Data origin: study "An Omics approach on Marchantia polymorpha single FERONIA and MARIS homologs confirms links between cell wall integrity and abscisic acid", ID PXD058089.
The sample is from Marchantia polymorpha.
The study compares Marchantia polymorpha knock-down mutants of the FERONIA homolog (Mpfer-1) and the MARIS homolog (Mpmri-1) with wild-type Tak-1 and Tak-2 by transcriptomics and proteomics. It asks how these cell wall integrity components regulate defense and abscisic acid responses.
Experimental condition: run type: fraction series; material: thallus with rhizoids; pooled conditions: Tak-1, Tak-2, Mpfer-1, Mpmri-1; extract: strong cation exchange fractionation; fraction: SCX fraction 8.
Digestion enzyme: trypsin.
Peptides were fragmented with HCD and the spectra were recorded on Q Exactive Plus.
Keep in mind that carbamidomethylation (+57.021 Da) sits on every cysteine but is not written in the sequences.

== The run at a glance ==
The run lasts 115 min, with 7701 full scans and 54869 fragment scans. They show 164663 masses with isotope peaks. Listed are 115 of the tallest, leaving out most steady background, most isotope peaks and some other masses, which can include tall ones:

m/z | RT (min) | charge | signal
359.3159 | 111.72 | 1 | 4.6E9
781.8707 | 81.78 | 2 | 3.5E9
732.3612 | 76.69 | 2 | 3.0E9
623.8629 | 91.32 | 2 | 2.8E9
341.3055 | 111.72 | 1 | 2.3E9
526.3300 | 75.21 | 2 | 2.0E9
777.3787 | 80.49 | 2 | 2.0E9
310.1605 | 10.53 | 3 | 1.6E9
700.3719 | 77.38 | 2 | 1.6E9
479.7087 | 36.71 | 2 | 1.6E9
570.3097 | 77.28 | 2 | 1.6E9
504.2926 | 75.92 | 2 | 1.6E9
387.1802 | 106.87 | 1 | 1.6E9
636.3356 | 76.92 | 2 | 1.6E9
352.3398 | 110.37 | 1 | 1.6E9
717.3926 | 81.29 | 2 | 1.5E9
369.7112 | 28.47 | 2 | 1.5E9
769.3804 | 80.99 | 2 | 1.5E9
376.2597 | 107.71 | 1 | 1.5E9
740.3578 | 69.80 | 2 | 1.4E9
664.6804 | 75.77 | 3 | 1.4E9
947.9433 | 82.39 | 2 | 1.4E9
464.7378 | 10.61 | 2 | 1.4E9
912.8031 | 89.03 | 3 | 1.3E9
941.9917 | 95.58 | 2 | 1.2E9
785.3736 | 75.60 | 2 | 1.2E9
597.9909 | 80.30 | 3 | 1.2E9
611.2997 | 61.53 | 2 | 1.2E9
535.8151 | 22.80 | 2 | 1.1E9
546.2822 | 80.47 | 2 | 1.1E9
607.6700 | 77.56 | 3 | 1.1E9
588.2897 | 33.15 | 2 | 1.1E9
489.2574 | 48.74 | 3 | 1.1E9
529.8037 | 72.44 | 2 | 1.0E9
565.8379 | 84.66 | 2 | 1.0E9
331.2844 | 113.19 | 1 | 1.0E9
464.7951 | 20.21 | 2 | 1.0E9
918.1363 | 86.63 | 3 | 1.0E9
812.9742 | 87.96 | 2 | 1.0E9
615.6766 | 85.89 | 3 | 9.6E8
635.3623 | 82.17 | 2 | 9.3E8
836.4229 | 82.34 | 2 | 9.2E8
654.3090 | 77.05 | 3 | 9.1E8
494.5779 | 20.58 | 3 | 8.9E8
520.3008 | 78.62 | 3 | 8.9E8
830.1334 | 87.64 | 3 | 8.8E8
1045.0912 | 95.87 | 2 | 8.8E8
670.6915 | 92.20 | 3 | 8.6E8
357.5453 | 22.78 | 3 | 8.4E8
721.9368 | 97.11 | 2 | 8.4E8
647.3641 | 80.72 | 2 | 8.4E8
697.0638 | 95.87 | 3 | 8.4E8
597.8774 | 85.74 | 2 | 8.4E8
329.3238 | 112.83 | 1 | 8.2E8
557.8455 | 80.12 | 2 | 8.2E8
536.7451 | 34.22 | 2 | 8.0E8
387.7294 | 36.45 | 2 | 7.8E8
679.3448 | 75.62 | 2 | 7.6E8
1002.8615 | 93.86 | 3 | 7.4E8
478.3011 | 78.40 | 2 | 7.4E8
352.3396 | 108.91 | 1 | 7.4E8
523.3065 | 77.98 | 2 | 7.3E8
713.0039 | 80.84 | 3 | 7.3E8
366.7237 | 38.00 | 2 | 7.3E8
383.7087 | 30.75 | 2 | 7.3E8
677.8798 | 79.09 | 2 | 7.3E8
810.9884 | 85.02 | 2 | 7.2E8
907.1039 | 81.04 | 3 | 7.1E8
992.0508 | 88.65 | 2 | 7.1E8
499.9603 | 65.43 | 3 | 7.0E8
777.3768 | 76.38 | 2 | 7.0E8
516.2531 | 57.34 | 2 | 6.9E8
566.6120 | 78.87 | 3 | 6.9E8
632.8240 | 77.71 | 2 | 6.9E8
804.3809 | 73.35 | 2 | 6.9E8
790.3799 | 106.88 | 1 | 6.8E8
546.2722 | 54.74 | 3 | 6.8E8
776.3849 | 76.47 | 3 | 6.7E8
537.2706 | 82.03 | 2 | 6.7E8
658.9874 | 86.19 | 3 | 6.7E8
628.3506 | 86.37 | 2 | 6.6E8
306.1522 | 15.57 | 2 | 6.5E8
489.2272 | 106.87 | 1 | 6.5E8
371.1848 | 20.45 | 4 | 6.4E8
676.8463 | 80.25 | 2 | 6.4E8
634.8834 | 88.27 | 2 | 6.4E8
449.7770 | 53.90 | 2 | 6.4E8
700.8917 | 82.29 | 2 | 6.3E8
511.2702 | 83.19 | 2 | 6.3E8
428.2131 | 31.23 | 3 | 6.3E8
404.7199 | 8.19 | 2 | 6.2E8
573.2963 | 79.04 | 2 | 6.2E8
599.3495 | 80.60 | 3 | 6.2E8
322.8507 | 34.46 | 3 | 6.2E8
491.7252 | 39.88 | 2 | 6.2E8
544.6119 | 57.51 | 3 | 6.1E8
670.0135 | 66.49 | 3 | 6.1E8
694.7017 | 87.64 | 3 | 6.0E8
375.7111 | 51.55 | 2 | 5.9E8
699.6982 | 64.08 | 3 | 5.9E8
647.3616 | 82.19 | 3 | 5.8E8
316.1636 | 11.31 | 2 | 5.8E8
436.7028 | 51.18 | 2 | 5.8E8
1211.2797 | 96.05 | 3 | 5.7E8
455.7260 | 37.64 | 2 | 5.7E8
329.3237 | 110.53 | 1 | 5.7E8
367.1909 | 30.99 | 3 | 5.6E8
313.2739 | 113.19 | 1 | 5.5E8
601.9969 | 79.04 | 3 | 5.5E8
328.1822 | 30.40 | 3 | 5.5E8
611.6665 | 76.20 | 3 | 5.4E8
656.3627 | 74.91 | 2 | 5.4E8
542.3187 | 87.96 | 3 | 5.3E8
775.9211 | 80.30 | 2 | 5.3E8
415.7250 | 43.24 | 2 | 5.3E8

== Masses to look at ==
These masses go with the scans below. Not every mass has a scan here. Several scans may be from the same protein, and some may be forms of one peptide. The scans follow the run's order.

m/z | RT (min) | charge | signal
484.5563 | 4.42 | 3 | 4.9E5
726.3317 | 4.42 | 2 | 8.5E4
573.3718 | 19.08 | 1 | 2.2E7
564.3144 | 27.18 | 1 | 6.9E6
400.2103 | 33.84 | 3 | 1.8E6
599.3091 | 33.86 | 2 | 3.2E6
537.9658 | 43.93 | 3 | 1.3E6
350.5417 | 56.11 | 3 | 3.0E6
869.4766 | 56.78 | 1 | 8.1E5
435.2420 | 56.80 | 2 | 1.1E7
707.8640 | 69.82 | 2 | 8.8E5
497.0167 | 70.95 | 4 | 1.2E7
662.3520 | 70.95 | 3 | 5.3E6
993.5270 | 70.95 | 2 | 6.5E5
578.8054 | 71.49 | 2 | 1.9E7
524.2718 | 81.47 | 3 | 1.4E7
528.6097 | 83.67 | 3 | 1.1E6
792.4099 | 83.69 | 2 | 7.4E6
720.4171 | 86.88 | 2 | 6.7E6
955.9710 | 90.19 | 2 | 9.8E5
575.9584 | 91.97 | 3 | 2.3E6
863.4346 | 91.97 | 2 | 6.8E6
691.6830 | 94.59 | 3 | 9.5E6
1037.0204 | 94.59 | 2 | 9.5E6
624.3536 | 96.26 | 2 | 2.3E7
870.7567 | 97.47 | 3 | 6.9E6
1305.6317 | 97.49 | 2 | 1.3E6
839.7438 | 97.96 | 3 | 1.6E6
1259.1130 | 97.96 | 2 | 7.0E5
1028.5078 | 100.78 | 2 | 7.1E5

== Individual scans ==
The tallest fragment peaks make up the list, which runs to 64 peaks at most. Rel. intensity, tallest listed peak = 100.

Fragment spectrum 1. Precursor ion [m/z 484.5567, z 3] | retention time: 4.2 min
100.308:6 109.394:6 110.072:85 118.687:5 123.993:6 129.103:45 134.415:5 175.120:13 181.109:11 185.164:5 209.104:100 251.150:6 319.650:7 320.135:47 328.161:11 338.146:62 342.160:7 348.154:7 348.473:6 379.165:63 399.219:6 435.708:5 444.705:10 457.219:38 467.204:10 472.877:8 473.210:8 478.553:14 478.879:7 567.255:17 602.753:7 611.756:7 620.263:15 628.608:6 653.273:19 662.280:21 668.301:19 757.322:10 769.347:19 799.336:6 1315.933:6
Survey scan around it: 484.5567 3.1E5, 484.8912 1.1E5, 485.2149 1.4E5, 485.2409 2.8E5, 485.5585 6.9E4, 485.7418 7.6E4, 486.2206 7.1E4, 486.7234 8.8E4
Labelled peaks: y1 (175.120), y5 (567.255), y6 (668.301), y7 (769.347), y11++ (611.756), y12++ (662.280), b6++ (342.160), y8-H2O++ (444.705), y11-H2O++ (602.753), y12-H2O++ (653.273), precursor-H2O+++ (478.553), precursor-NH3+++ (478.879), imm H (110.072)
Ranking:
- KTDNSHTTSSMSR 99%
From: Microtubule-associated protein RP/EB family member 1C (Mp_3g01400, A0AAF6AWA9)

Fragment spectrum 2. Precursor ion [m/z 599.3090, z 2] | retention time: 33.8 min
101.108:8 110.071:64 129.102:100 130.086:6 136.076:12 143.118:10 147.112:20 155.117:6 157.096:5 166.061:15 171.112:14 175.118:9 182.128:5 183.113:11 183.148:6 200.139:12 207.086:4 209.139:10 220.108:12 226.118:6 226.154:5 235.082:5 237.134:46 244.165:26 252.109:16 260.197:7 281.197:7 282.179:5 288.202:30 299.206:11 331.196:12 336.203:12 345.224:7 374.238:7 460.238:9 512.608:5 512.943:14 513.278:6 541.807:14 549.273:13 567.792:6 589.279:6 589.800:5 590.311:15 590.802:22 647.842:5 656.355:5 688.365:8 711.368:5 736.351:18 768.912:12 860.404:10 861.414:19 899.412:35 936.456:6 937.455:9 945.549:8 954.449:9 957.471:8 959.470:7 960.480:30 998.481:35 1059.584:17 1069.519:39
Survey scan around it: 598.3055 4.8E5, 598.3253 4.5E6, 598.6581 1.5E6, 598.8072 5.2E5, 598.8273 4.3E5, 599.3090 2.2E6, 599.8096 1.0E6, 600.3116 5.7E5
Labelled peaks: y1 (147.112), y2 (244.165), y3 (331.196), y4 (460.238), y5 (589.279), y6 (736.351), y7 (899.412), y8 (998.481), y9 (1069.519), b2 (200.139), b3 (299.206), b8 (954.449), y1-H2O (129.102), y1-NH3 (130.086), y2-H2O (226.154), b2-H2O (182.128), b2-NH3 (183.113), b3-H2O (281.197), b3-NH3 (282.179), a1 (101.108), precursor-NH3++ (590.802), imm Y (136.076)
Ranking:
- KAVYFEESPK 99%
From: Aminopeptidase (MARPO_0015s0138, A0A2R6XGU4)

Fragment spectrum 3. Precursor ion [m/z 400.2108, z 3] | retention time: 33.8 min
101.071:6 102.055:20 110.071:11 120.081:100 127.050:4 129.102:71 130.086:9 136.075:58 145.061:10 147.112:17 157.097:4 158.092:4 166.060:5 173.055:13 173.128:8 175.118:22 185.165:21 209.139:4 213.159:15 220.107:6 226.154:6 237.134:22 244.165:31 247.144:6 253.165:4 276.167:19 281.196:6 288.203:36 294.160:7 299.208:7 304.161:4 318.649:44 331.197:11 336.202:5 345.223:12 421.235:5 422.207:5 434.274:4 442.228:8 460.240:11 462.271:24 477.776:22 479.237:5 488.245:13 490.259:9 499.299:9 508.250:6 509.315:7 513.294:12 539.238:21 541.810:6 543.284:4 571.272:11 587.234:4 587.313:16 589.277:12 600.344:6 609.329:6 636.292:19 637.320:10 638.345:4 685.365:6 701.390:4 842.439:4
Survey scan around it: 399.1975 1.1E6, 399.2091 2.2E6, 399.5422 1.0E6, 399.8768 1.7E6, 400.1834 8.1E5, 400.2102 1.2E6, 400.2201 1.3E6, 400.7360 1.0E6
Labelled peaks: y1 (147.112), y2 (244.165), y3 (331.197), y4 (460.240), y5 (589.277), b3 (299.208), b4 (462.271), y1-H2O (129.102), y1-NH3 (130.086), y2-H2O (226.154), y3-H2O++ (157.097), y4-H2O (442.228), y5-H2O (571.272), b3-H2O (281.196), a4 (434.274), imm E (102.055), imm F (120.081), imm Y (136.075)
Ranking:
- KAVYFEESPK at M+1 99%
From: Aminopeptidase (MARPO_0015s0138, A0A2R6XGU4)

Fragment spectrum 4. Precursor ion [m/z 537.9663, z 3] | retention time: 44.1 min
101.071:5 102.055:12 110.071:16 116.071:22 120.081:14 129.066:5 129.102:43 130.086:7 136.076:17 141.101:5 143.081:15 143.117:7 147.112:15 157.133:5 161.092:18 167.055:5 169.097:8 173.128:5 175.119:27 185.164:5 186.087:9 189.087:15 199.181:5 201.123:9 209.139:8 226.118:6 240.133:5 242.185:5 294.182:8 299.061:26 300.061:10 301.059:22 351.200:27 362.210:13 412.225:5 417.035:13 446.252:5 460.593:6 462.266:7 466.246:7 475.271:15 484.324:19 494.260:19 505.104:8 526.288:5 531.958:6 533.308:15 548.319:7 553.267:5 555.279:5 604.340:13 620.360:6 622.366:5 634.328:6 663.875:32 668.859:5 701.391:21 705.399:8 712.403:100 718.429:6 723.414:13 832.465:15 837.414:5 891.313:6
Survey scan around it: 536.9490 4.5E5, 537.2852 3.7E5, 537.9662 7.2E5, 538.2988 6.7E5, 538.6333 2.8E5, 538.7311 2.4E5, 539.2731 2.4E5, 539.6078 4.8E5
Labelled peaks: y1 (175.119), y4 (462.266), y5 (533.308), y6 (604.340), y7 (701.391), y7++ (351.200), y12++ (620.360), y13++ (663.875), y14++ (712.403), y14+++ (475.271), b2 (189.087), a2 (161.092), precursor-H2O+++ (531.958), int PAA (240.133), int PSARPI (622.366)
Ranking:
- STPSARPITPAASSLR 99%
From: Microtubule-associated protein RP/EB family member 1C (Mp_3g01400, A0AAF6AWA9)

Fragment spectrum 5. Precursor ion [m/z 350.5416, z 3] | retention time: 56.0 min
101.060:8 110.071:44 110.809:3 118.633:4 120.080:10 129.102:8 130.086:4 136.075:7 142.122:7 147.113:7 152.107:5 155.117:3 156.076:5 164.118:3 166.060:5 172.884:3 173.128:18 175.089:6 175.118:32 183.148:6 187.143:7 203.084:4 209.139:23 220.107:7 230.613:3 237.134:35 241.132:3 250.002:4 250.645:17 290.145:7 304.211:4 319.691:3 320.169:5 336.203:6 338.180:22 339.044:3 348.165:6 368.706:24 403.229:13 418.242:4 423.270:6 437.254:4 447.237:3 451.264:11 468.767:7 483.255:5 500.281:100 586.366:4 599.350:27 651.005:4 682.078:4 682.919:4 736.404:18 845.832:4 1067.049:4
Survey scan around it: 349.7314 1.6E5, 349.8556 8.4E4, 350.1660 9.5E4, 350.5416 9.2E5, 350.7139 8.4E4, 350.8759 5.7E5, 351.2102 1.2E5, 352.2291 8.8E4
Labelled peaks: y1 (175.118), y2 (290.145), y3 (403.229), y4 (500.281), y4++ (250.645), y5 (599.350), y6 (736.404), y6++ (368.706), y7++ (418.242), y8++ (468.767), b4 (451.264), y4-NH3 (483.255), a2 (187.143), a4 (423.270), int VH-CO (209.139), int VH (237.134), int TVH-H2O (320.169), int VHV (336.203), int TVH (338.180), imm H (110.071)
Ranking:
- LTVHVPLDR 99%
From: Aminopeptidase (MARPO_0015s0138, A0A2R6XGU4)

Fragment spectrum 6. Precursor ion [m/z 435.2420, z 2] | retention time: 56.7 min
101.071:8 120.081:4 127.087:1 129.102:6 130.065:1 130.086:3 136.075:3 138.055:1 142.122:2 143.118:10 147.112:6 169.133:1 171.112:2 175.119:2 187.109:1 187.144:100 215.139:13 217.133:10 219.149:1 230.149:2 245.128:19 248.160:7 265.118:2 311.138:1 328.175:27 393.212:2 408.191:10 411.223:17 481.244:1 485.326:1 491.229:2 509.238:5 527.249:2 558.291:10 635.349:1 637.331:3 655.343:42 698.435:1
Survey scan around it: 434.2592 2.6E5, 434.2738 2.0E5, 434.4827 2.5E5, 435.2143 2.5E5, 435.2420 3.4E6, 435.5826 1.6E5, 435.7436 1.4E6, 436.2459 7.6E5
Labelled peaks: y1 (147.112), y2 (248.160), y3 (411.223), y4 (558.291), y5 (655.343), y5++ (328.175), b2 (215.139), y1-H2O (129.102), y1-NH3 (130.086), y2-H2O (230.149), y3-H2O (393.212), y5-H2O (637.331), a2 (187.144), int PF-CO (217.133), int PF (245.128), int YT (265.118), int FY (311.138), int PFY (408.191), int PFYT (509.238), imm F (120.081), imm Y (136.075)
Ranking:
- TLPFYTK 99%
From: Aminopeptidase (MARPO_0015s0138, A0A2R6XGU4)

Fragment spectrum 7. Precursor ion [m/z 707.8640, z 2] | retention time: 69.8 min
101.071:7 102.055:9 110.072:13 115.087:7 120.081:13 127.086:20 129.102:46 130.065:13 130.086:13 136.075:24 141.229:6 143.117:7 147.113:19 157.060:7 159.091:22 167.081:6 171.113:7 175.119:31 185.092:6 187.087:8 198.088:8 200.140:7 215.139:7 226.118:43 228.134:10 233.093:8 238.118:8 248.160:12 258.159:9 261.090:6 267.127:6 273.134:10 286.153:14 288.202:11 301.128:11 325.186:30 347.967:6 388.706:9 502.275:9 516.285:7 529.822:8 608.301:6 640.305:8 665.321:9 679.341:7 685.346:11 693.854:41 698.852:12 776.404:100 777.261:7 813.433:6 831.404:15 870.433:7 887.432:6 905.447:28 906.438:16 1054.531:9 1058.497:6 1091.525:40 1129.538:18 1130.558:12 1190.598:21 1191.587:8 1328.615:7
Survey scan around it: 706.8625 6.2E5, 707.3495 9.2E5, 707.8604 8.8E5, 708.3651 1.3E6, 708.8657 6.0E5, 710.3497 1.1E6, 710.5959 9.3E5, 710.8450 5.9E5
Labelled peaks: no ion series assigned
Ranking: no reliable match

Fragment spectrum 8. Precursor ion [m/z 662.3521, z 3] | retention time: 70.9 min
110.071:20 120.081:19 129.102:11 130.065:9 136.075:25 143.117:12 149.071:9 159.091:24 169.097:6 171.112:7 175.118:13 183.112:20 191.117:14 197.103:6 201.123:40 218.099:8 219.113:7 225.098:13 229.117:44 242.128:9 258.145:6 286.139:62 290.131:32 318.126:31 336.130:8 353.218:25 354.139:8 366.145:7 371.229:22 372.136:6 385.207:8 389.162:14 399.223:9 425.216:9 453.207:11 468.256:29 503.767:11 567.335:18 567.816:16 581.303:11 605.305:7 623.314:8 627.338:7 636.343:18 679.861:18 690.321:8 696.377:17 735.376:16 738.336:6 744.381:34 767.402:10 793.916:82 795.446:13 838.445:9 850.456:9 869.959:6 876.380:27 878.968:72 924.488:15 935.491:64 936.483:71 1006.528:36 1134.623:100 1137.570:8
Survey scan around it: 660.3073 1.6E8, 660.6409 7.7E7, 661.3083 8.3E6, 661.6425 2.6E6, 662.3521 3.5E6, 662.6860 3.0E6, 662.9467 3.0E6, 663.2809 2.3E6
Labelled peaks: y1 (175.118), y5 (567.335), y6 (696.377), y7 (795.446), y8 (924.488), y10 (1134.623), y10++ (567.816), y11++ (636.343), y12++ (679.861), y13++ (744.381), y14++ (793.916), y15++ (850.456), y16++ (878.968), y17++ (936.483), b2 (229.117), b3 (286.139), b4 (399.223), b6 (627.338), y13-H2O++ (735.376), y16-H2O++ (869.959), a2 (201.123), a3 (258.145), a4 (371.229), int GL-CO (143.117), int GL (171.112), int SH-CO (197.103), int SH (225.098), int ESH-H2O (336.130), int ESH (354.139), int DGLV (385.207), int VESH (453.207), imm H (110.071)
Ranking:
- LDGLVESHPIEVEVGHVR 99%
From: Aminopeptidase (MARPO_0015s0138, A0A2R6XGU4)

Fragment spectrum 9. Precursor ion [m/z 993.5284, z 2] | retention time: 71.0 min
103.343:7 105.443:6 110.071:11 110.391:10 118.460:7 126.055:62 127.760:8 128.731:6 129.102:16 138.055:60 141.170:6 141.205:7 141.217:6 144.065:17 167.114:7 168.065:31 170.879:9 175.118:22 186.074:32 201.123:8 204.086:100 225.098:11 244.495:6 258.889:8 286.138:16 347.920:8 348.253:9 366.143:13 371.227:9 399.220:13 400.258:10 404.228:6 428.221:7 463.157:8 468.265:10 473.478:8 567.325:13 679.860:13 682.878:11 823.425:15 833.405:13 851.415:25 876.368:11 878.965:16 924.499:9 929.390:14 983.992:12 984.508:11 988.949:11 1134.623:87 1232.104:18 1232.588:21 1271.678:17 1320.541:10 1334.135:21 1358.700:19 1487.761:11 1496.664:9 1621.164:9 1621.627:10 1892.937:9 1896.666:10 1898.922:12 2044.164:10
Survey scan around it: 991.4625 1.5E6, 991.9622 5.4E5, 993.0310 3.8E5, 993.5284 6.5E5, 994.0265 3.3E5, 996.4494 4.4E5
Labelled peaks: y1 (175.118), y4 (468.265), y5 (567.325), y8 (924.499), y10 (1134.623), y11 (1271.678), y12 (1358.700), y12++ (679.860), y13 (1487.761), y16++ (878.965), b3 (286.138), b4 (399.220), b8 (851.415), b8-H2O (833.405), a2 (201.123), a4 (371.227), a8 (823.425), precursor-NH3++ (984.508), imm H (110.071)
Ranking:
- LDGLVESHPIEVEVGHVR at M+1 99%
From: Aminopeptidase (MARPO_0015s0138, A0A2R6XGU4)

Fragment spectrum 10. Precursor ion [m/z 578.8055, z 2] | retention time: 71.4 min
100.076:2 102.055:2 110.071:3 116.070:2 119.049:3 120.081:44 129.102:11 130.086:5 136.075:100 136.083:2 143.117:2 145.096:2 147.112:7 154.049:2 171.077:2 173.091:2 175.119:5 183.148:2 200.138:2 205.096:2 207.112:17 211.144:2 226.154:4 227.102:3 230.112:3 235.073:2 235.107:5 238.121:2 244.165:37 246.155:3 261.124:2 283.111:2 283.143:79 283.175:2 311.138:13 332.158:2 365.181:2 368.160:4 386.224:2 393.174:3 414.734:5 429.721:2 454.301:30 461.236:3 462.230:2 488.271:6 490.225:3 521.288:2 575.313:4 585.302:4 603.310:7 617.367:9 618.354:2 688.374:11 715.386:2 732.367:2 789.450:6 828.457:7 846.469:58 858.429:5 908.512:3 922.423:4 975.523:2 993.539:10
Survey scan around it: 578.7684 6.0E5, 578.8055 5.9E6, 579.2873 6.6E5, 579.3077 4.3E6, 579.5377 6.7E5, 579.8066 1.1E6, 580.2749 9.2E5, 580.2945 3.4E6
Labelled peaks: y1 (147.112), y2 (244.165), y4 (454.301), y5 (617.367), y7 (789.450), y8 (846.469), y9 (993.539), b2 (311.138), b3 (368.160), y1-H2O (129.102), y1-NH3 (130.086), y2-H2O (226.154), y7-H2O++ (386.224), y8-H2O (828.457), y8-H2O++ (414.734), y9-H2O (975.523), y9-H2O++ (488.271), a2 (283.143), int TA-CO (145.096), int TA (173.091), int PL-CO (183.148), int FG (205.096), int AY-CO (207.112), int PL (211.144), int GTA (230.112), int AY (235.107), int YP (261.124), int AYP (332.158), int GTAY (393.174), imm F (120.081), imm Y (136.075)
Ranking:
- YFGTAYPLPK 99%
From: Aminopeptidase (MARPO_0015s0138, A0A2R6XGU4)

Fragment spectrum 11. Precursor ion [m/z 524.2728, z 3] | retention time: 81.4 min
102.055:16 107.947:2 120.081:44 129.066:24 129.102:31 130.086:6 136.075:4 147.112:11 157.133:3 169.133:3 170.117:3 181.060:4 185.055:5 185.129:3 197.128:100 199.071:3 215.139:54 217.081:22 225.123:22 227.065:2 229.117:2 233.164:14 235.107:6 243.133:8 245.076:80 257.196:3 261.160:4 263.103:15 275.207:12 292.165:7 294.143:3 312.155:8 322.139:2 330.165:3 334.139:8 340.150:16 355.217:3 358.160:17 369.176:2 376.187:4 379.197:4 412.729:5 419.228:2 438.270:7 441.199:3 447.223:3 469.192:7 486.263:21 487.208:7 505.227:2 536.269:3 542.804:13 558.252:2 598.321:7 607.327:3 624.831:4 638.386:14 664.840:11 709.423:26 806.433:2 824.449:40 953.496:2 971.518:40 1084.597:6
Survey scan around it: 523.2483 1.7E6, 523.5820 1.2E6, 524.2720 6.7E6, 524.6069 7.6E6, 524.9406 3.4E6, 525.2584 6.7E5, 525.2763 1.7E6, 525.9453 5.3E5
Labelled peaks: y1 (147.112), y2 (275.207), y3 (438.270), y5 (638.386), y6 (709.423), y6++ (355.217), y7 (824.449), y7++ (412.729), y8 (971.518), y8++ (486.263), y9 (1084.597), y9++ (542.804), y10++ (607.327), y11++ (664.840), b2 (243.133), b3 (358.160), b4 (487.208), y1-H2O (129.102), y1-NH3 (130.086), y2-H2O (257.196), y7-H2O (806.433), y10-H2O++ (598.321), b2-H2O (225.123), b3-H2O (340.150), b4-H2O (469.192), a1 (102.055), a2 (215.139), a3 (330.165), int AI-CO (157.133), int AI (185.129), int DE-CO (217.081), int DE-H2O (227.065), int ID (229.117), int IF-CO (233.164), int FD-CO (235.107), int DE (245.076), int IF (261.160), int FD (263.103), int YK (292.165), int FDA (334.139), int IFD (376.187), int SYK (379.197), int IFDA (447.223), int DEIF (505.227), imm F (120.081), imm Y (136.075)
Ranking:
- EIDEIFDAISYKK 99%
From: Aminopeptidase (MARPO_0015s0138, A0A2R6XGU4)

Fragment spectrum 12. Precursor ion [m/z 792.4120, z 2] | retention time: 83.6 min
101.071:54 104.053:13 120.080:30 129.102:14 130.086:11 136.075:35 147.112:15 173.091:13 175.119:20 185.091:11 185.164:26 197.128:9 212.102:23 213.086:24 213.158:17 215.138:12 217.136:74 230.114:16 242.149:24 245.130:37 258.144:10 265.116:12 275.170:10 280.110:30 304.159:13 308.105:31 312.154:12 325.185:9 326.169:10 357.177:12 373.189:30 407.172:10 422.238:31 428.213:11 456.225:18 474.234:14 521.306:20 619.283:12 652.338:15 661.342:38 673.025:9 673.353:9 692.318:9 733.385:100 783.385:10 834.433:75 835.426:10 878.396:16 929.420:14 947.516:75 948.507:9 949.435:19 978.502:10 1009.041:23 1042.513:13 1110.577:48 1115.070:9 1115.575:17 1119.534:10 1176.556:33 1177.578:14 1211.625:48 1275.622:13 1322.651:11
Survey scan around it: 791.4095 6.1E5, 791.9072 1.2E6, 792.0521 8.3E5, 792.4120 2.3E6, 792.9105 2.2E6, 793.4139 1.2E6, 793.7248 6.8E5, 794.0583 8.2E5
Labelled peaks: y1 (147.112), y2 (275.170), y3 (422.238), y4 (521.306), y6 (733.385), y7 (834.433), y8 (947.516), y9 (1110.577), y10 (1211.625), b2 (245.130), b3 (373.189), b4 (474.234), y1-H2O (129.102), y1-NH3 (130.086), y2-NH3 (258.144), y11-NH3 (1322.651), y11-H2O++ (661.342), b4-H2O (456.225), b5-H2O (619.283), a2 (217.136), int PD-CO (185.091), int LT-H2O (197.128), int QT-H2O (212.102), int PD (213.086), int LT (215.138), int QT (230.114), int LQ (242.149), int TY (265.116), int PDV (312.154), imm Q (101.071), imm M (104.053), imm F (120.080), imm Y (136.075)
Ranking:
- MLQTYLTPDVFQK 99%
From: Aminopeptidase (MARPO_0015s0138, A0A2R6XGU4)

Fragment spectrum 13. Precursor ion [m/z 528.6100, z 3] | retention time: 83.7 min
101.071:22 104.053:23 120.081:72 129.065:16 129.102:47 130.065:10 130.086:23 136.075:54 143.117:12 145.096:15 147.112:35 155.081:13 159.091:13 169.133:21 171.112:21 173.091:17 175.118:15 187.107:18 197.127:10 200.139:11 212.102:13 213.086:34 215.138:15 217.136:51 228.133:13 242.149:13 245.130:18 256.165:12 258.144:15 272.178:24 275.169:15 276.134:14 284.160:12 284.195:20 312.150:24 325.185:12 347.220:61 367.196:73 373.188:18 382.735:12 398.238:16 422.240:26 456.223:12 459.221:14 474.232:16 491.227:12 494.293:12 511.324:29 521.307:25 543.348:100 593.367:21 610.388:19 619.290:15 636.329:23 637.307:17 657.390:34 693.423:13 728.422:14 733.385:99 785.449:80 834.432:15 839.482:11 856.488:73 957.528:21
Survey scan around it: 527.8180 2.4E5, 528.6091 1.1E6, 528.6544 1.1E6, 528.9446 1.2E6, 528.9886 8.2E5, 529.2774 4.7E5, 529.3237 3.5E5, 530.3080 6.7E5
Same neutral mass as scan 12, in a different charge state and at about the same time. The peaks in common include that scan's b3, b4, y1, y2, y3, y4, y6 and y7.
Labelled peaks: y1 (147.112), y2 (275.169), y3 (422.240), y4 (521.307), y5 (636.329), y6 (733.385), y6++ (367.196), y7 (834.432), b2 (245.130), b3 (373.188), b4 (474.232), b5 (637.307), y1-H2O (129.102), y1-NH3 (130.086), y2-NH3 (258.144), b4-H2O (456.223), b5-H2O (619.290), a2 (217.136), int PDVF (459.221), imm Q (101.071), imm M (104.053), imm F (120.081), imm Y (136.075)
Ranking:
- MLQTYLTPDVFQK 99%
From: Aminopeptidase (MARPO_0015s0138, A0A2R6XGU4)

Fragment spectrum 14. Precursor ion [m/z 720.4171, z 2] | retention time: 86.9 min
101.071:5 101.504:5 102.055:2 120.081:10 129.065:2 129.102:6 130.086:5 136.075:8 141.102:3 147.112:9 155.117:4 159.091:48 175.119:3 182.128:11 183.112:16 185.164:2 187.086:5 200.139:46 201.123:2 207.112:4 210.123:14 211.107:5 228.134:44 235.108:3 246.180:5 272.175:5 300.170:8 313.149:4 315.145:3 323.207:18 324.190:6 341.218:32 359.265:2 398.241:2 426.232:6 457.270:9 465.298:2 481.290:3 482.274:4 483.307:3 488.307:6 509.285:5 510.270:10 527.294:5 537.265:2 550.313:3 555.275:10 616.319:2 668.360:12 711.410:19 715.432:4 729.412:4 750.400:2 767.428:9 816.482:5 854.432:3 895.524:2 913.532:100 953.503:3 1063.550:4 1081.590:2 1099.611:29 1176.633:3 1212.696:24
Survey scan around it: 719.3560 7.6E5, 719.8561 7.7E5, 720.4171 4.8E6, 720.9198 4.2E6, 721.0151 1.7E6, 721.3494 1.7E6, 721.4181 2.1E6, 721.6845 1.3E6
Labelled peaks: y1 (147.112), y2 (246.180), y3 (359.265), y4 (488.307), y6 (715.432), y7 (816.482), y8 (913.532), y8++ (457.270), y9 (1099.611), y9++ (550.313), y10 (1212.696), b2 (228.134), b3 (341.218), b4 (527.294), y1-H2O (129.102), y1-NH3 (130.086), y8-H2O (895.524), b2-H2O (210.123), b2-NH3 (211.107), b3-H2O (323.207), b3-NH3 (324.190), b4-H2O (509.285), b4-NH3 (510.270), b9-H2O (1063.550), b10-H2O (1176.633), a1 (101.071), a2 (200.139), precursor-H2O++ (711.410), int LW-CO (272.175), int LW (300.170), int PTN (313.149), int PTNI (426.232), int PTNIE (555.275), int PTNIEL (668.360), imm E (102.055), imm W (159.091)
Ranking:
- QVLWPTNIELVK 99%
From: Aminopeptidase (MARPO_0015s0138, A0A2R6XGU4)

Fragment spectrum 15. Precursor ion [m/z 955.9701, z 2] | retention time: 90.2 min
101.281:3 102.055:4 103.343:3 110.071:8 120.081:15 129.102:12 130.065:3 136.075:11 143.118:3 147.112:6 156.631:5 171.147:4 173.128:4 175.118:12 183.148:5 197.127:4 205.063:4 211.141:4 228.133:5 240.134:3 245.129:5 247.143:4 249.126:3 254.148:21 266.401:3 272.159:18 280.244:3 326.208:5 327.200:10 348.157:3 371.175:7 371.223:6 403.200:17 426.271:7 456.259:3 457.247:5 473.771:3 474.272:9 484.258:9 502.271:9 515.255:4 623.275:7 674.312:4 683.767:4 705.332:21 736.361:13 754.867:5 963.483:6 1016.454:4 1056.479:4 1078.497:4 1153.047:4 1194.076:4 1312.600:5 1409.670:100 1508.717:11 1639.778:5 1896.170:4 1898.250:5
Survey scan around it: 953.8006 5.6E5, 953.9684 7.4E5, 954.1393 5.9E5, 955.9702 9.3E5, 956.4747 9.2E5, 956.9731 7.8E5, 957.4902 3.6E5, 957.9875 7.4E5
Labelled peaks: y1 (147.112), y6 (623.275), y7 (736.361), y9 (963.483), y10 (1078.497), y12 (1312.600), y13 (1409.670), y13++ (705.332), y14 (1508.717), y14++ (754.867), y15 (1639.778), b3 (272.159), b4 (403.200), b5 (502.271), y1-H2O (129.102), b3-H2O (254.148), b5-H2O (484.258), a5 (474.272), int VP (197.127), int NI (228.133), int LM (245.129), int PSFDNI (674.312), imm F (120.081)
Ranking:
- GTLMVPSFDNILSGCTAK 90%
From: Uncharacterized protein (AXG93_3017s1400, A0A176WH10)

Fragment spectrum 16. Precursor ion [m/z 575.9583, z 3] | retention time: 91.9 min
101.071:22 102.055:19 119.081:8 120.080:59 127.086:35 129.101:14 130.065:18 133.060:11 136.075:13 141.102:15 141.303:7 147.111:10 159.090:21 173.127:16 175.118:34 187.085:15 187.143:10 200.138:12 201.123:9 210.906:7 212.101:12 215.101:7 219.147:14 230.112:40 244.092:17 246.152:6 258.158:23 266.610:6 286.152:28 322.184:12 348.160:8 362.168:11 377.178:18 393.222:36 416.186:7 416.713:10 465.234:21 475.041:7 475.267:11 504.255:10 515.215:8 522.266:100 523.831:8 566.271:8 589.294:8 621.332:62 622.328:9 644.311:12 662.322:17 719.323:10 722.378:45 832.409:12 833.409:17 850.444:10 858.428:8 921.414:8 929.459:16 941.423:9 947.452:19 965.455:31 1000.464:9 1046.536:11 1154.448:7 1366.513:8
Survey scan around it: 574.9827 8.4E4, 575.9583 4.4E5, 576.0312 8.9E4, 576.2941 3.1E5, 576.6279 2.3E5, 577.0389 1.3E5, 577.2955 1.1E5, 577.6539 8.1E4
Labelled peaks: y1 (175.118), y2 (322.184), y3 (393.222), y4 (522.266), y5 (621.332), y6 (722.378), y7 (850.444), y8 (965.455), b2 (286.152), b5 (662.322), y4-H2O (504.255), y7-NH3 (833.409), y7-H2O++ (416.713), y8-H2O (947.452), y9-H2O (1046.536), b5-H2O (644.311), a2 (258.158), int TV-CO (173.127), int TV (201.123), int TQ-H2O (212.101), int VD (215.101), int TQ (230.112), int DQ (244.092), int FVD (362.168), int TQF (377.178), imm Q (101.071), imm E (102.055), imm F (120.080), imm W (159.090)
Ranking:
- VWTQFVDQTVEAFR 99%
From: Aminopeptidase (MARPO_0015s0138, A0A2R6XGU4)

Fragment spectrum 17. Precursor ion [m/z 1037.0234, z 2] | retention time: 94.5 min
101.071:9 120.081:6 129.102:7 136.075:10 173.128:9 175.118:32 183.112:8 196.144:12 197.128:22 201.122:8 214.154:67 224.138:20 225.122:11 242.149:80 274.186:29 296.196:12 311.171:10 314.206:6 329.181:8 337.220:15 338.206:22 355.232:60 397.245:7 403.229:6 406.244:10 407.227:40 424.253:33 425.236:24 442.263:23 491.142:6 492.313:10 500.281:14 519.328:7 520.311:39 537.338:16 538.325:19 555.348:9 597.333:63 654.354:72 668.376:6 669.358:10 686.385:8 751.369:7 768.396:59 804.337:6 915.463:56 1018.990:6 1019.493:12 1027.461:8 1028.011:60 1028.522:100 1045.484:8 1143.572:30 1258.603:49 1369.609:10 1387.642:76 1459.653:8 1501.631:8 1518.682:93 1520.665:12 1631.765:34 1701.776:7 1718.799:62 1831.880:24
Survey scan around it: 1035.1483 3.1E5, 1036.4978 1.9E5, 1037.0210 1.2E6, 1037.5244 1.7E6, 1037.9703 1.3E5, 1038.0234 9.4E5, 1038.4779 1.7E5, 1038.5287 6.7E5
Labelled peaks: y1 (175.118), y2 (274.186), y3 (403.229), y4 (500.281), y5 (597.333), y6 (654.354), y7 (768.396), y8 (915.463), y10 (1143.572), y11 (1258.603), y12 (1387.642), y13 (1518.682), y14 (1631.765), y15 (1718.799), y16 (1831.880), b2 (242.149), b3 (355.232), b4 (442.263), b5 (555.348), b6 (686.385), b9 (1045.484), y7-NH3 (751.369), y15-NH3 (1701.776), b2-H2O (224.138), b2-NH3 (225.122), b3-H2O (337.220), b3-NH3 (338.206), b4-H2O (424.253), b4-NH3 (425.236), b5-H2O (537.338), b5-NH3 (538.325), b6-H2O (668.376), b6-NH3 (669.358), a1 (101.071), a2 (214.154), precursor-H2O++ (1028.011), int LS-CO (173.128), int LS-H2O (183.112), int LS (201.122), int LLS-H2O (296.196), int LLS (314.206), int MEDD (491.142), imm F (120.081)
Ranking:
- QLLSLMEDDLFNGPPEVR 99%
From: Uncharacterized protein (AXG93_3017s1400, A0A176WH10)

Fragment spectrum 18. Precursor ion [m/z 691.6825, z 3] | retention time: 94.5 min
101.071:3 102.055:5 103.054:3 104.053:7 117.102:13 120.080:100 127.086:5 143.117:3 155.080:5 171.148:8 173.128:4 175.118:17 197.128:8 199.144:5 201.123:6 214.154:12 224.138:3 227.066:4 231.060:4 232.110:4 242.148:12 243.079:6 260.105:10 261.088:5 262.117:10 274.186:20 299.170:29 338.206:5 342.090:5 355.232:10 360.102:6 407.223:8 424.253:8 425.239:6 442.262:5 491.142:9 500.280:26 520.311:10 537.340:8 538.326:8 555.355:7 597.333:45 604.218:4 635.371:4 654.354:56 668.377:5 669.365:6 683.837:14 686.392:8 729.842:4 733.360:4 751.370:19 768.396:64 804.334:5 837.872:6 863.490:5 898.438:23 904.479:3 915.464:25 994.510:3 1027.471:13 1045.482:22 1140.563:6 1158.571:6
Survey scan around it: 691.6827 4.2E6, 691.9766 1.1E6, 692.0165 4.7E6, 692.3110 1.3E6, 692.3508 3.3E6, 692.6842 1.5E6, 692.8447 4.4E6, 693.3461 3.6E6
Same neutral mass as scan 17, in a different charge state and at about the same time. Recurring here: that scan's b9, y1, y2, y4, y5, y6, y7 and y8.
Labelled peaks: y1 (175.118), y2 (274.186), y4 (500.280), y5 (597.333), y5++ (299.170), y6 (654.354), y7 (768.396), y8 (915.464), b2 (242.148), b3 (355.232), b4 (442.262), b6 (686.392), b9 (1045.482), b10 (1158.571), y7-NH3 (751.370), y8-NH3 (898.438), b2-H2O (224.138), b3-NH3 (338.206), b4-H2O (424.253), b4-NH3 (425.239), b5-H2O (537.340), b5-NH3 (538.326), b6-H2O (668.377), b6-NH3 (669.365), b9-H2O (1027.471), b10-H2O (1140.563), a1 (101.071), a2 (214.154), int GP-CO (127.086), int GP (155.080), int LS-CO (173.128), int LS (201.123), int DD (231.060), int ME-H2O (243.079), int ME (261.088), int FN (262.117), int EDD-H2O (342.090), int EDD (360.102), int MEDD (491.142), imm E (102.055), imm M (104.053), imm F (120.080)
Ranking:
- QLLSLMEDDLFNGPPEVR 99%
From: Uncharacterized protein (AXG93_3017s1400, A0A176WH10)

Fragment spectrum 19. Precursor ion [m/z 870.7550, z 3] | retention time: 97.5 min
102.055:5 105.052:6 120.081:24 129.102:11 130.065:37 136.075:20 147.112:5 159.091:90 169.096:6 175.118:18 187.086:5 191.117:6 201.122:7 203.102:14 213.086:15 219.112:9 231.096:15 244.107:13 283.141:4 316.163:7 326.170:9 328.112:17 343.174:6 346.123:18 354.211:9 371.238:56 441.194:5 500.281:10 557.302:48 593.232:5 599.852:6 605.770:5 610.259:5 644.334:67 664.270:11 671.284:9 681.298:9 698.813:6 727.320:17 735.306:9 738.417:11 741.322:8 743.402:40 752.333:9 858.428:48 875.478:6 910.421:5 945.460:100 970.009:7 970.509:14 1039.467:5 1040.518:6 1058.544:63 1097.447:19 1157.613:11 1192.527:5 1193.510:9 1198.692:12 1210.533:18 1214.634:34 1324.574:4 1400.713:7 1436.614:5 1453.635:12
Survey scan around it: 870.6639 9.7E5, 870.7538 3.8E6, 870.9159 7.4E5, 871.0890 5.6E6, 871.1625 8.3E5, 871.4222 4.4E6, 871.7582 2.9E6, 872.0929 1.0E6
Labelled peaks: y1 (175.118), y3 (371.238), y4 (500.281), y5 (557.302), y6 (644.334), y7 (743.402), y8 (858.428), y9 (945.460), y10 (1058.544), y11 (1157.613), y12 (1214.634), y13 (1400.713), b2 (219.112), b5 (610.259), b6 (681.298), b7 (752.333), b10 (1097.447), b11 (1210.533), b13 (1453.635), y3-NH3 (354.211), b5-NH3 (593.232), b6-NH3 (664.270), b7-NH3 (735.306), b11-H2O (1192.527), b11-NH3 (1193.510), b13-NH3 (1436.614), a2 (191.117), int LS (201.122), int TE-CO (203.102), int TE-H2O (213.086), int TE (231.096), int WG (244.107), int EPV (326.170), int TED-H2O (328.112), int WGV (343.174), int TED (346.123), imm E (102.055), imm F (120.081), imm Y (136.075), imm W (159.091)
Ranking:
- FAYNNAATEDLWGVLSDVSGEPVR 99%
From: Aminopeptidase (MARPO_0015s0138, A0A2R6XGU4)

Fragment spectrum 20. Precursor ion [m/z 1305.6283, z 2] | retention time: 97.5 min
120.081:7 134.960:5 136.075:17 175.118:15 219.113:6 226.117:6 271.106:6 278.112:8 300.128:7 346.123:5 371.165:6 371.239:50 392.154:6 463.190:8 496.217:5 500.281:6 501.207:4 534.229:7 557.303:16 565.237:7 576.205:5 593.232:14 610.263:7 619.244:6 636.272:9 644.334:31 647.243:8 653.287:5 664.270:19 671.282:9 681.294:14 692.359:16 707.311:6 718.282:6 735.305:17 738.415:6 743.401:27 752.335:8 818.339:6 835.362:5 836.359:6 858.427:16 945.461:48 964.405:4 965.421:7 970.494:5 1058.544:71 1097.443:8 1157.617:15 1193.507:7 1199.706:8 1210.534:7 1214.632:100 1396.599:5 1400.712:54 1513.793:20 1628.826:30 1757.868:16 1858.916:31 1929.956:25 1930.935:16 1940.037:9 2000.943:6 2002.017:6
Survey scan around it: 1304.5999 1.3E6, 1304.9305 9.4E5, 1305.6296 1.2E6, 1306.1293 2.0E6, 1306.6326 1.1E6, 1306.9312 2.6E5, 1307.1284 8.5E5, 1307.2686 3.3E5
The same neutral mass as scan 19, in a different charge state and at about the same time. Shared peaks include that scan's y6, y7, y8, y9, y10, y11, y12 and y13.
Labelled peaks: y1 (175.118), y3 (371.239), y4 (500.281), y5 (557.303), y6 (644.334), y7 (743.401), y8 (858.427), y9 (945.461), y10 (1058.544), y11 (1157.617), y12 (1214.632), y13 (1400.712), y14 (1513.793), y15 (1628.826), y16 (1757.868), y17 (1858.916), y18 (1929.956), b2 (219.113), b4 (496.217), b5 (610.263), b6 (681.294), b7 (752.335), b10 (1097.443), b11 (1210.534), b12 (1396.599), b5-NH3 (593.232), b6-NH3 (664.270), b7-NH3 (735.305), b8-H2O (835.362), b8-NH3 (836.359), b9-H2O (964.405), b11-NH3 (1193.507), int YN (278.112), int NNA (300.128), int TED (346.123), int NNAA (371.165), int YNN (392.154), int AYNN (463.190), imm F (120.081), imm Y (136.075)
Ranking:
- FAYNNAATEDLWGVLSDVSGEPVR 99%
From: Aminopeptidase (MARPO_0015s0138, A0A2R6XGU4)

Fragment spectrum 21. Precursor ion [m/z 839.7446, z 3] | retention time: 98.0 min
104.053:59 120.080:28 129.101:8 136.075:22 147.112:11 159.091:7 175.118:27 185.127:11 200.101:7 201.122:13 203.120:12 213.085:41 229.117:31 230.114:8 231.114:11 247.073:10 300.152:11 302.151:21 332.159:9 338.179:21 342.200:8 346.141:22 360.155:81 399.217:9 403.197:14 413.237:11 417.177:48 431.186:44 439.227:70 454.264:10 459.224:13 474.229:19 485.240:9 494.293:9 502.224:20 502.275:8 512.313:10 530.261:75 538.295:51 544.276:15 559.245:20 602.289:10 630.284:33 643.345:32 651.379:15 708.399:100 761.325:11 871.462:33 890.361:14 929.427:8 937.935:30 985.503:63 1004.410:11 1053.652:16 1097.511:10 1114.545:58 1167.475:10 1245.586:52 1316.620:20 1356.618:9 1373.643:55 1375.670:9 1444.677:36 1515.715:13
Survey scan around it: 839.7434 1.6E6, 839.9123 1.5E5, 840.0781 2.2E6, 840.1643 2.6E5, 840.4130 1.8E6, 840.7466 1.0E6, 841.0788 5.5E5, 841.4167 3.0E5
Labelled peaks: y1 (175.118), y2 (338.179), y3 (439.227), y4 (538.295), y5 (651.379), y6 (708.399), y7 (871.462), y8 (985.503), y9 (1114.545), y10 (1245.586), y11 (1316.620), y12 (1373.643), y13 (1444.677), y14 (1515.715), y17++ (937.935), b2 (229.117), b3 (360.155), b4 (459.224), b5 (530.261), b6 (643.345), y9-NH3 (1097.511), y12-NH3 (1356.618), y17-NH3++ (929.427), a2 (201.122), a3 (332.159), int AI (185.127), int AAG (200.101), int MV-CO (203.120), int PD (213.085), int MV (231.114), int DM (247.073), int MVA (302.151), int DMV (346.141), int DMVA (417.177), int PDFA (431.186), int PDFAA (502.224), int PDFAAG (559.245), imm M (104.053), imm F (120.080), imm Y (136.075)
Ranking:
- LDMVAIPDFAAGAMENYGLVTYR 99%
From: Aminopeptidase (MARPO_0015s0138, A0A2R6XGU4)

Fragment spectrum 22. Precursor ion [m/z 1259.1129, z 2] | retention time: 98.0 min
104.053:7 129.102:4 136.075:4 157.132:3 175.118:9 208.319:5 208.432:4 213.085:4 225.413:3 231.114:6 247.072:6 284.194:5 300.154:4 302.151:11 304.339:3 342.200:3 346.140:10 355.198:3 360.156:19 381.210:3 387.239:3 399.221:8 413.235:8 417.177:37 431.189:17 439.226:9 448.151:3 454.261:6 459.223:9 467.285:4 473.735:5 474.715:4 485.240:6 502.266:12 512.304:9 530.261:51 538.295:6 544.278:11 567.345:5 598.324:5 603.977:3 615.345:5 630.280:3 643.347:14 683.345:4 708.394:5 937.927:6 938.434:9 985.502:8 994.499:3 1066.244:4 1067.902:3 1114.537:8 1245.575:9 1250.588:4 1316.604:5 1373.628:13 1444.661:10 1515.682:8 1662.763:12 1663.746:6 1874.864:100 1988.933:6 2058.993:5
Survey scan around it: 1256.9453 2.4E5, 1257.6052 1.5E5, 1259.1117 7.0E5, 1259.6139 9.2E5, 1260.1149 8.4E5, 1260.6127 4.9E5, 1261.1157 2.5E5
Same neutral mass as scan 21, in a different charge state and at about the same time. Recurring here: that scan's y6, y8, y9, y10, y11, y12, y13 and y17++.
Labelled peaks: y1 (175.118), y3 (439.226), y4 (538.295), y6 (708.394), y8 (985.502), y9 (1114.537), y10 (1245.575), y11 (1316.604), y12 (1373.628), y13 (1444.661), y15 (1662.763), y17 (1874.864), y17++ (937.927), y18++ (994.499), y19 (2058.993), b3 (360.156), b4 (459.223), b5 (530.261), b6 (643.347), a5 (502.266), a6 (615.345), precursor-NH3++ (1250.588), int PD (213.085), int MV (231.114), int DM (247.072), int VAI (284.194), int MVA (302.151), int DMV (346.140), int DMVA (417.177), int PDFA (431.189), imm M (104.053), imm Y (136.075), y17++ iso1 (938.434)
Ranking:
- LDMVAIPDFAAGAMENYGLVTYR 99%
From: Aminopeptidase (MARPO_0015s0138, A0A2R6XGU4)

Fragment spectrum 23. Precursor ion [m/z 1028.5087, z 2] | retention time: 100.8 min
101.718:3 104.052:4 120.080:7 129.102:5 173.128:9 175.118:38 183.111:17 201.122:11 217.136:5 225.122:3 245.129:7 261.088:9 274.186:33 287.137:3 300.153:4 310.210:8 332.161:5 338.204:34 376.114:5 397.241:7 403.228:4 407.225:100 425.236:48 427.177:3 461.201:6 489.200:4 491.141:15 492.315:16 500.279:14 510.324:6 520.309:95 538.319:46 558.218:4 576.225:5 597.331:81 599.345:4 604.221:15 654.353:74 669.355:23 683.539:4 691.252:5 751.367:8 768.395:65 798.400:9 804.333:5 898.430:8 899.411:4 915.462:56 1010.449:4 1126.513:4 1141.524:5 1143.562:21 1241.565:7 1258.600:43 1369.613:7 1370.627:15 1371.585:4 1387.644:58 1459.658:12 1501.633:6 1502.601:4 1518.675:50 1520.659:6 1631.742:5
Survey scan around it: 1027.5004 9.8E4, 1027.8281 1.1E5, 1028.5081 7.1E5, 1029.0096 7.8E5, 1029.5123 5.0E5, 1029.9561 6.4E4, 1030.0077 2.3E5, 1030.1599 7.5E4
Compared with scan 18, the neutral mass is about 17.02 Da lighter. Shared peaks include that scan's y1, y2, y4, y5, y6, y7 and y8. Shifted by that mass: that scan's b2 to 225.122, b3 to 338.204, b4 to 425.236, b6 to 669.355, b10 to 1141.524.
Labelled peaks: y1 (175.118), y2 (274.186), y3 (403.228), y4 (500.279), y5 (597.331), y6 (654.353), y7 (768.395), y8 (915.462), y10 (1143.562), y11 (1258.600), y12 (1387.644), y13 (1518.675), y14 (1631.742), b2 (225.122), b3 (338.204), b4 (425.236), b5 (538.319), b6 (669.355), b7 (798.400), b10 (1141.524), b13 (1459.658), y7-NH3 (751.367), y8-NH3 (898.430), y11-NH3 (1241.565), y12-H2O (1369.613), y12-NH3 (1370.627), y13-NH3 (1501.633), b4-H2O (407.225), b5-H2O (520.309), b9-H2O (1010.449), a3 (310.210), a4 (397.241), a5 (510.324), int LS-CO (173.128), int LS-H2O (183.111), int LS (201.122), int LM-CO (217.136), int LM (245.129), int ME (261.088), int SLM (332.161), int MED (376.114), int SLME (461.201), int LMED (489.200), int MEDD (491.141), imm M (104.052), imm F (120.080)
Ranking:
- (-17.03)-QLLSLMEDDLFNGPPEVR 99%
From: Uncharacterized protein (AXG93_3017s1400, A0A176WH10)

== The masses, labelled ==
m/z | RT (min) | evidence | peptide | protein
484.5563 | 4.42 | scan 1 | KTDNSHTTSSMSR | Microtubule-associated protein RP/EB family member 1C (A0AAF6AWA9)
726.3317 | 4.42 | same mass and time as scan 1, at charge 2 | KTDNSHTTSSMSR | Microtubule-associated protein RP/EB family member 1C (A0AAF6AWA9)
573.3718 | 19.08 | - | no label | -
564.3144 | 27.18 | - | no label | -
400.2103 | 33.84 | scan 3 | KAVYFEESPK at M+1 | Aminopeptidase (A0A2R6XGU4)
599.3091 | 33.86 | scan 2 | KAVYFEESPK | Aminopeptidase (A0A2R6XGU4)
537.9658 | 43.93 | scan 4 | STPSARPITPAASSLR | Microtubule-associated protein RP/EB family member 1C (A0AAF6AWA9)
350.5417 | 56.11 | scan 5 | LTVHVPLDR | Aminopeptidase (A0A2R6XGU4)
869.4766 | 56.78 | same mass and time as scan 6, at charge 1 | TLPFYTK | Aminopeptidase (A0A2R6XGU4)
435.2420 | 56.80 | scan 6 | TLPFYTK | Aminopeptidase (A0A2R6XGU4)
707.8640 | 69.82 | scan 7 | no label | -
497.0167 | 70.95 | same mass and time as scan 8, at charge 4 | LDGLVESHPIEVEVGHVR | Aminopeptidase (A0A2R6XGU4)
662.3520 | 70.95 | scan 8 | LDGLVESHPIEVEVGHVR | Aminopeptidase (A0A2R6XGU4)
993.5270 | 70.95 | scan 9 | LDGLVESHPIEVEVGHVR at M+1 | Aminopeptidase (A0A2R6XGU4)
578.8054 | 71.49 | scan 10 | YFGTAYPLPK | Aminopeptidase (A0A2R6XGU4)
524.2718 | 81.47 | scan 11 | EIDEIFDAISYKK | Aminopeptidase (A0A2R6XGU4)
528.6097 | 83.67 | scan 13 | MLQTYLTPDVFQK | Aminopeptidase (A0A2R6XGU4)
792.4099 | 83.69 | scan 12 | MLQTYLTPDVFQK | Aminopeptidase (A0A2R6XGU4)
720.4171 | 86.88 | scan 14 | QVLWPTNIELVK | Aminopeptidase (A0A2R6XGU4)
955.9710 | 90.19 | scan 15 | GTLMVPSFDNILSGCTAK | Uncharacterized protein (A0A176WH10)
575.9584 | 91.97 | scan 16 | VWTQFVDQTVEAFR | Aminopeptidase (A0A2R6XGU4)
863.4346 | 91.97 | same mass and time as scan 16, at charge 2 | VWTQFVDQTVEAFR | Aminopeptidase (A0A2R6XGU4)
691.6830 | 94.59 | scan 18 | QLLSLMEDDLFNGPPEVR | Uncharacterized protein (A0A176WH10)
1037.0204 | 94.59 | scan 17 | QLLSLMEDDLFNGPPEVR | Uncharacterized protein (A0A176WH10)
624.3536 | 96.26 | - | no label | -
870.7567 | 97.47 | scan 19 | FAYNNAATEDLWGVLSDVSGEPVR | Aminopeptidase (A0A2R6XGU4)
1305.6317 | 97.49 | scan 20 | FAYNNAATEDLWGVLSDVSGEPVR | Aminopeptidase (A0A2R6XGU4)
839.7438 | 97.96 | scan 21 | LDMVAIPDFAAGAMENYGLVTYR | Aminopeptidase (A0A2R6XGU4)
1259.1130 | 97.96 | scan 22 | LDMVAIPDFAAGAMENYGLVTYR | Aminopeptidase (A0A2R6XGU4)
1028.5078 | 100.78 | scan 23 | (-17.03)-QLLSLMEDDLFNGPPEVR | Uncharacterized protein (A0A176WH10)

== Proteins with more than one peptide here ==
- Scans 1 and 4: 2 peptides of Microtubule-associated protein RP/EB family member 1C (Mp_3g01400, A0AAF6AWA9). These scans cover residues 158-186 of its 357 residues.
- Scans 2, 3, 5, 6, 8, 9, 10, 11, 12, 13, 14, 16, 19, 20, 21 and 22: 11 peptides of Aminopeptidase (MARPO_0015s0138, A0A2R6XGU4). These scans cover residues 112-123, 200-208, 226-235, 283-322, 390-434, 441-453 and 462-485 of its 925 residues.
- Scans 15, 17, 18 and 23: 2 peptides of Uncharacterized protein (AXG93_3017s1400, A0A176WH10). These scans cover residues 316-333 and 403-420 of its 427 residues.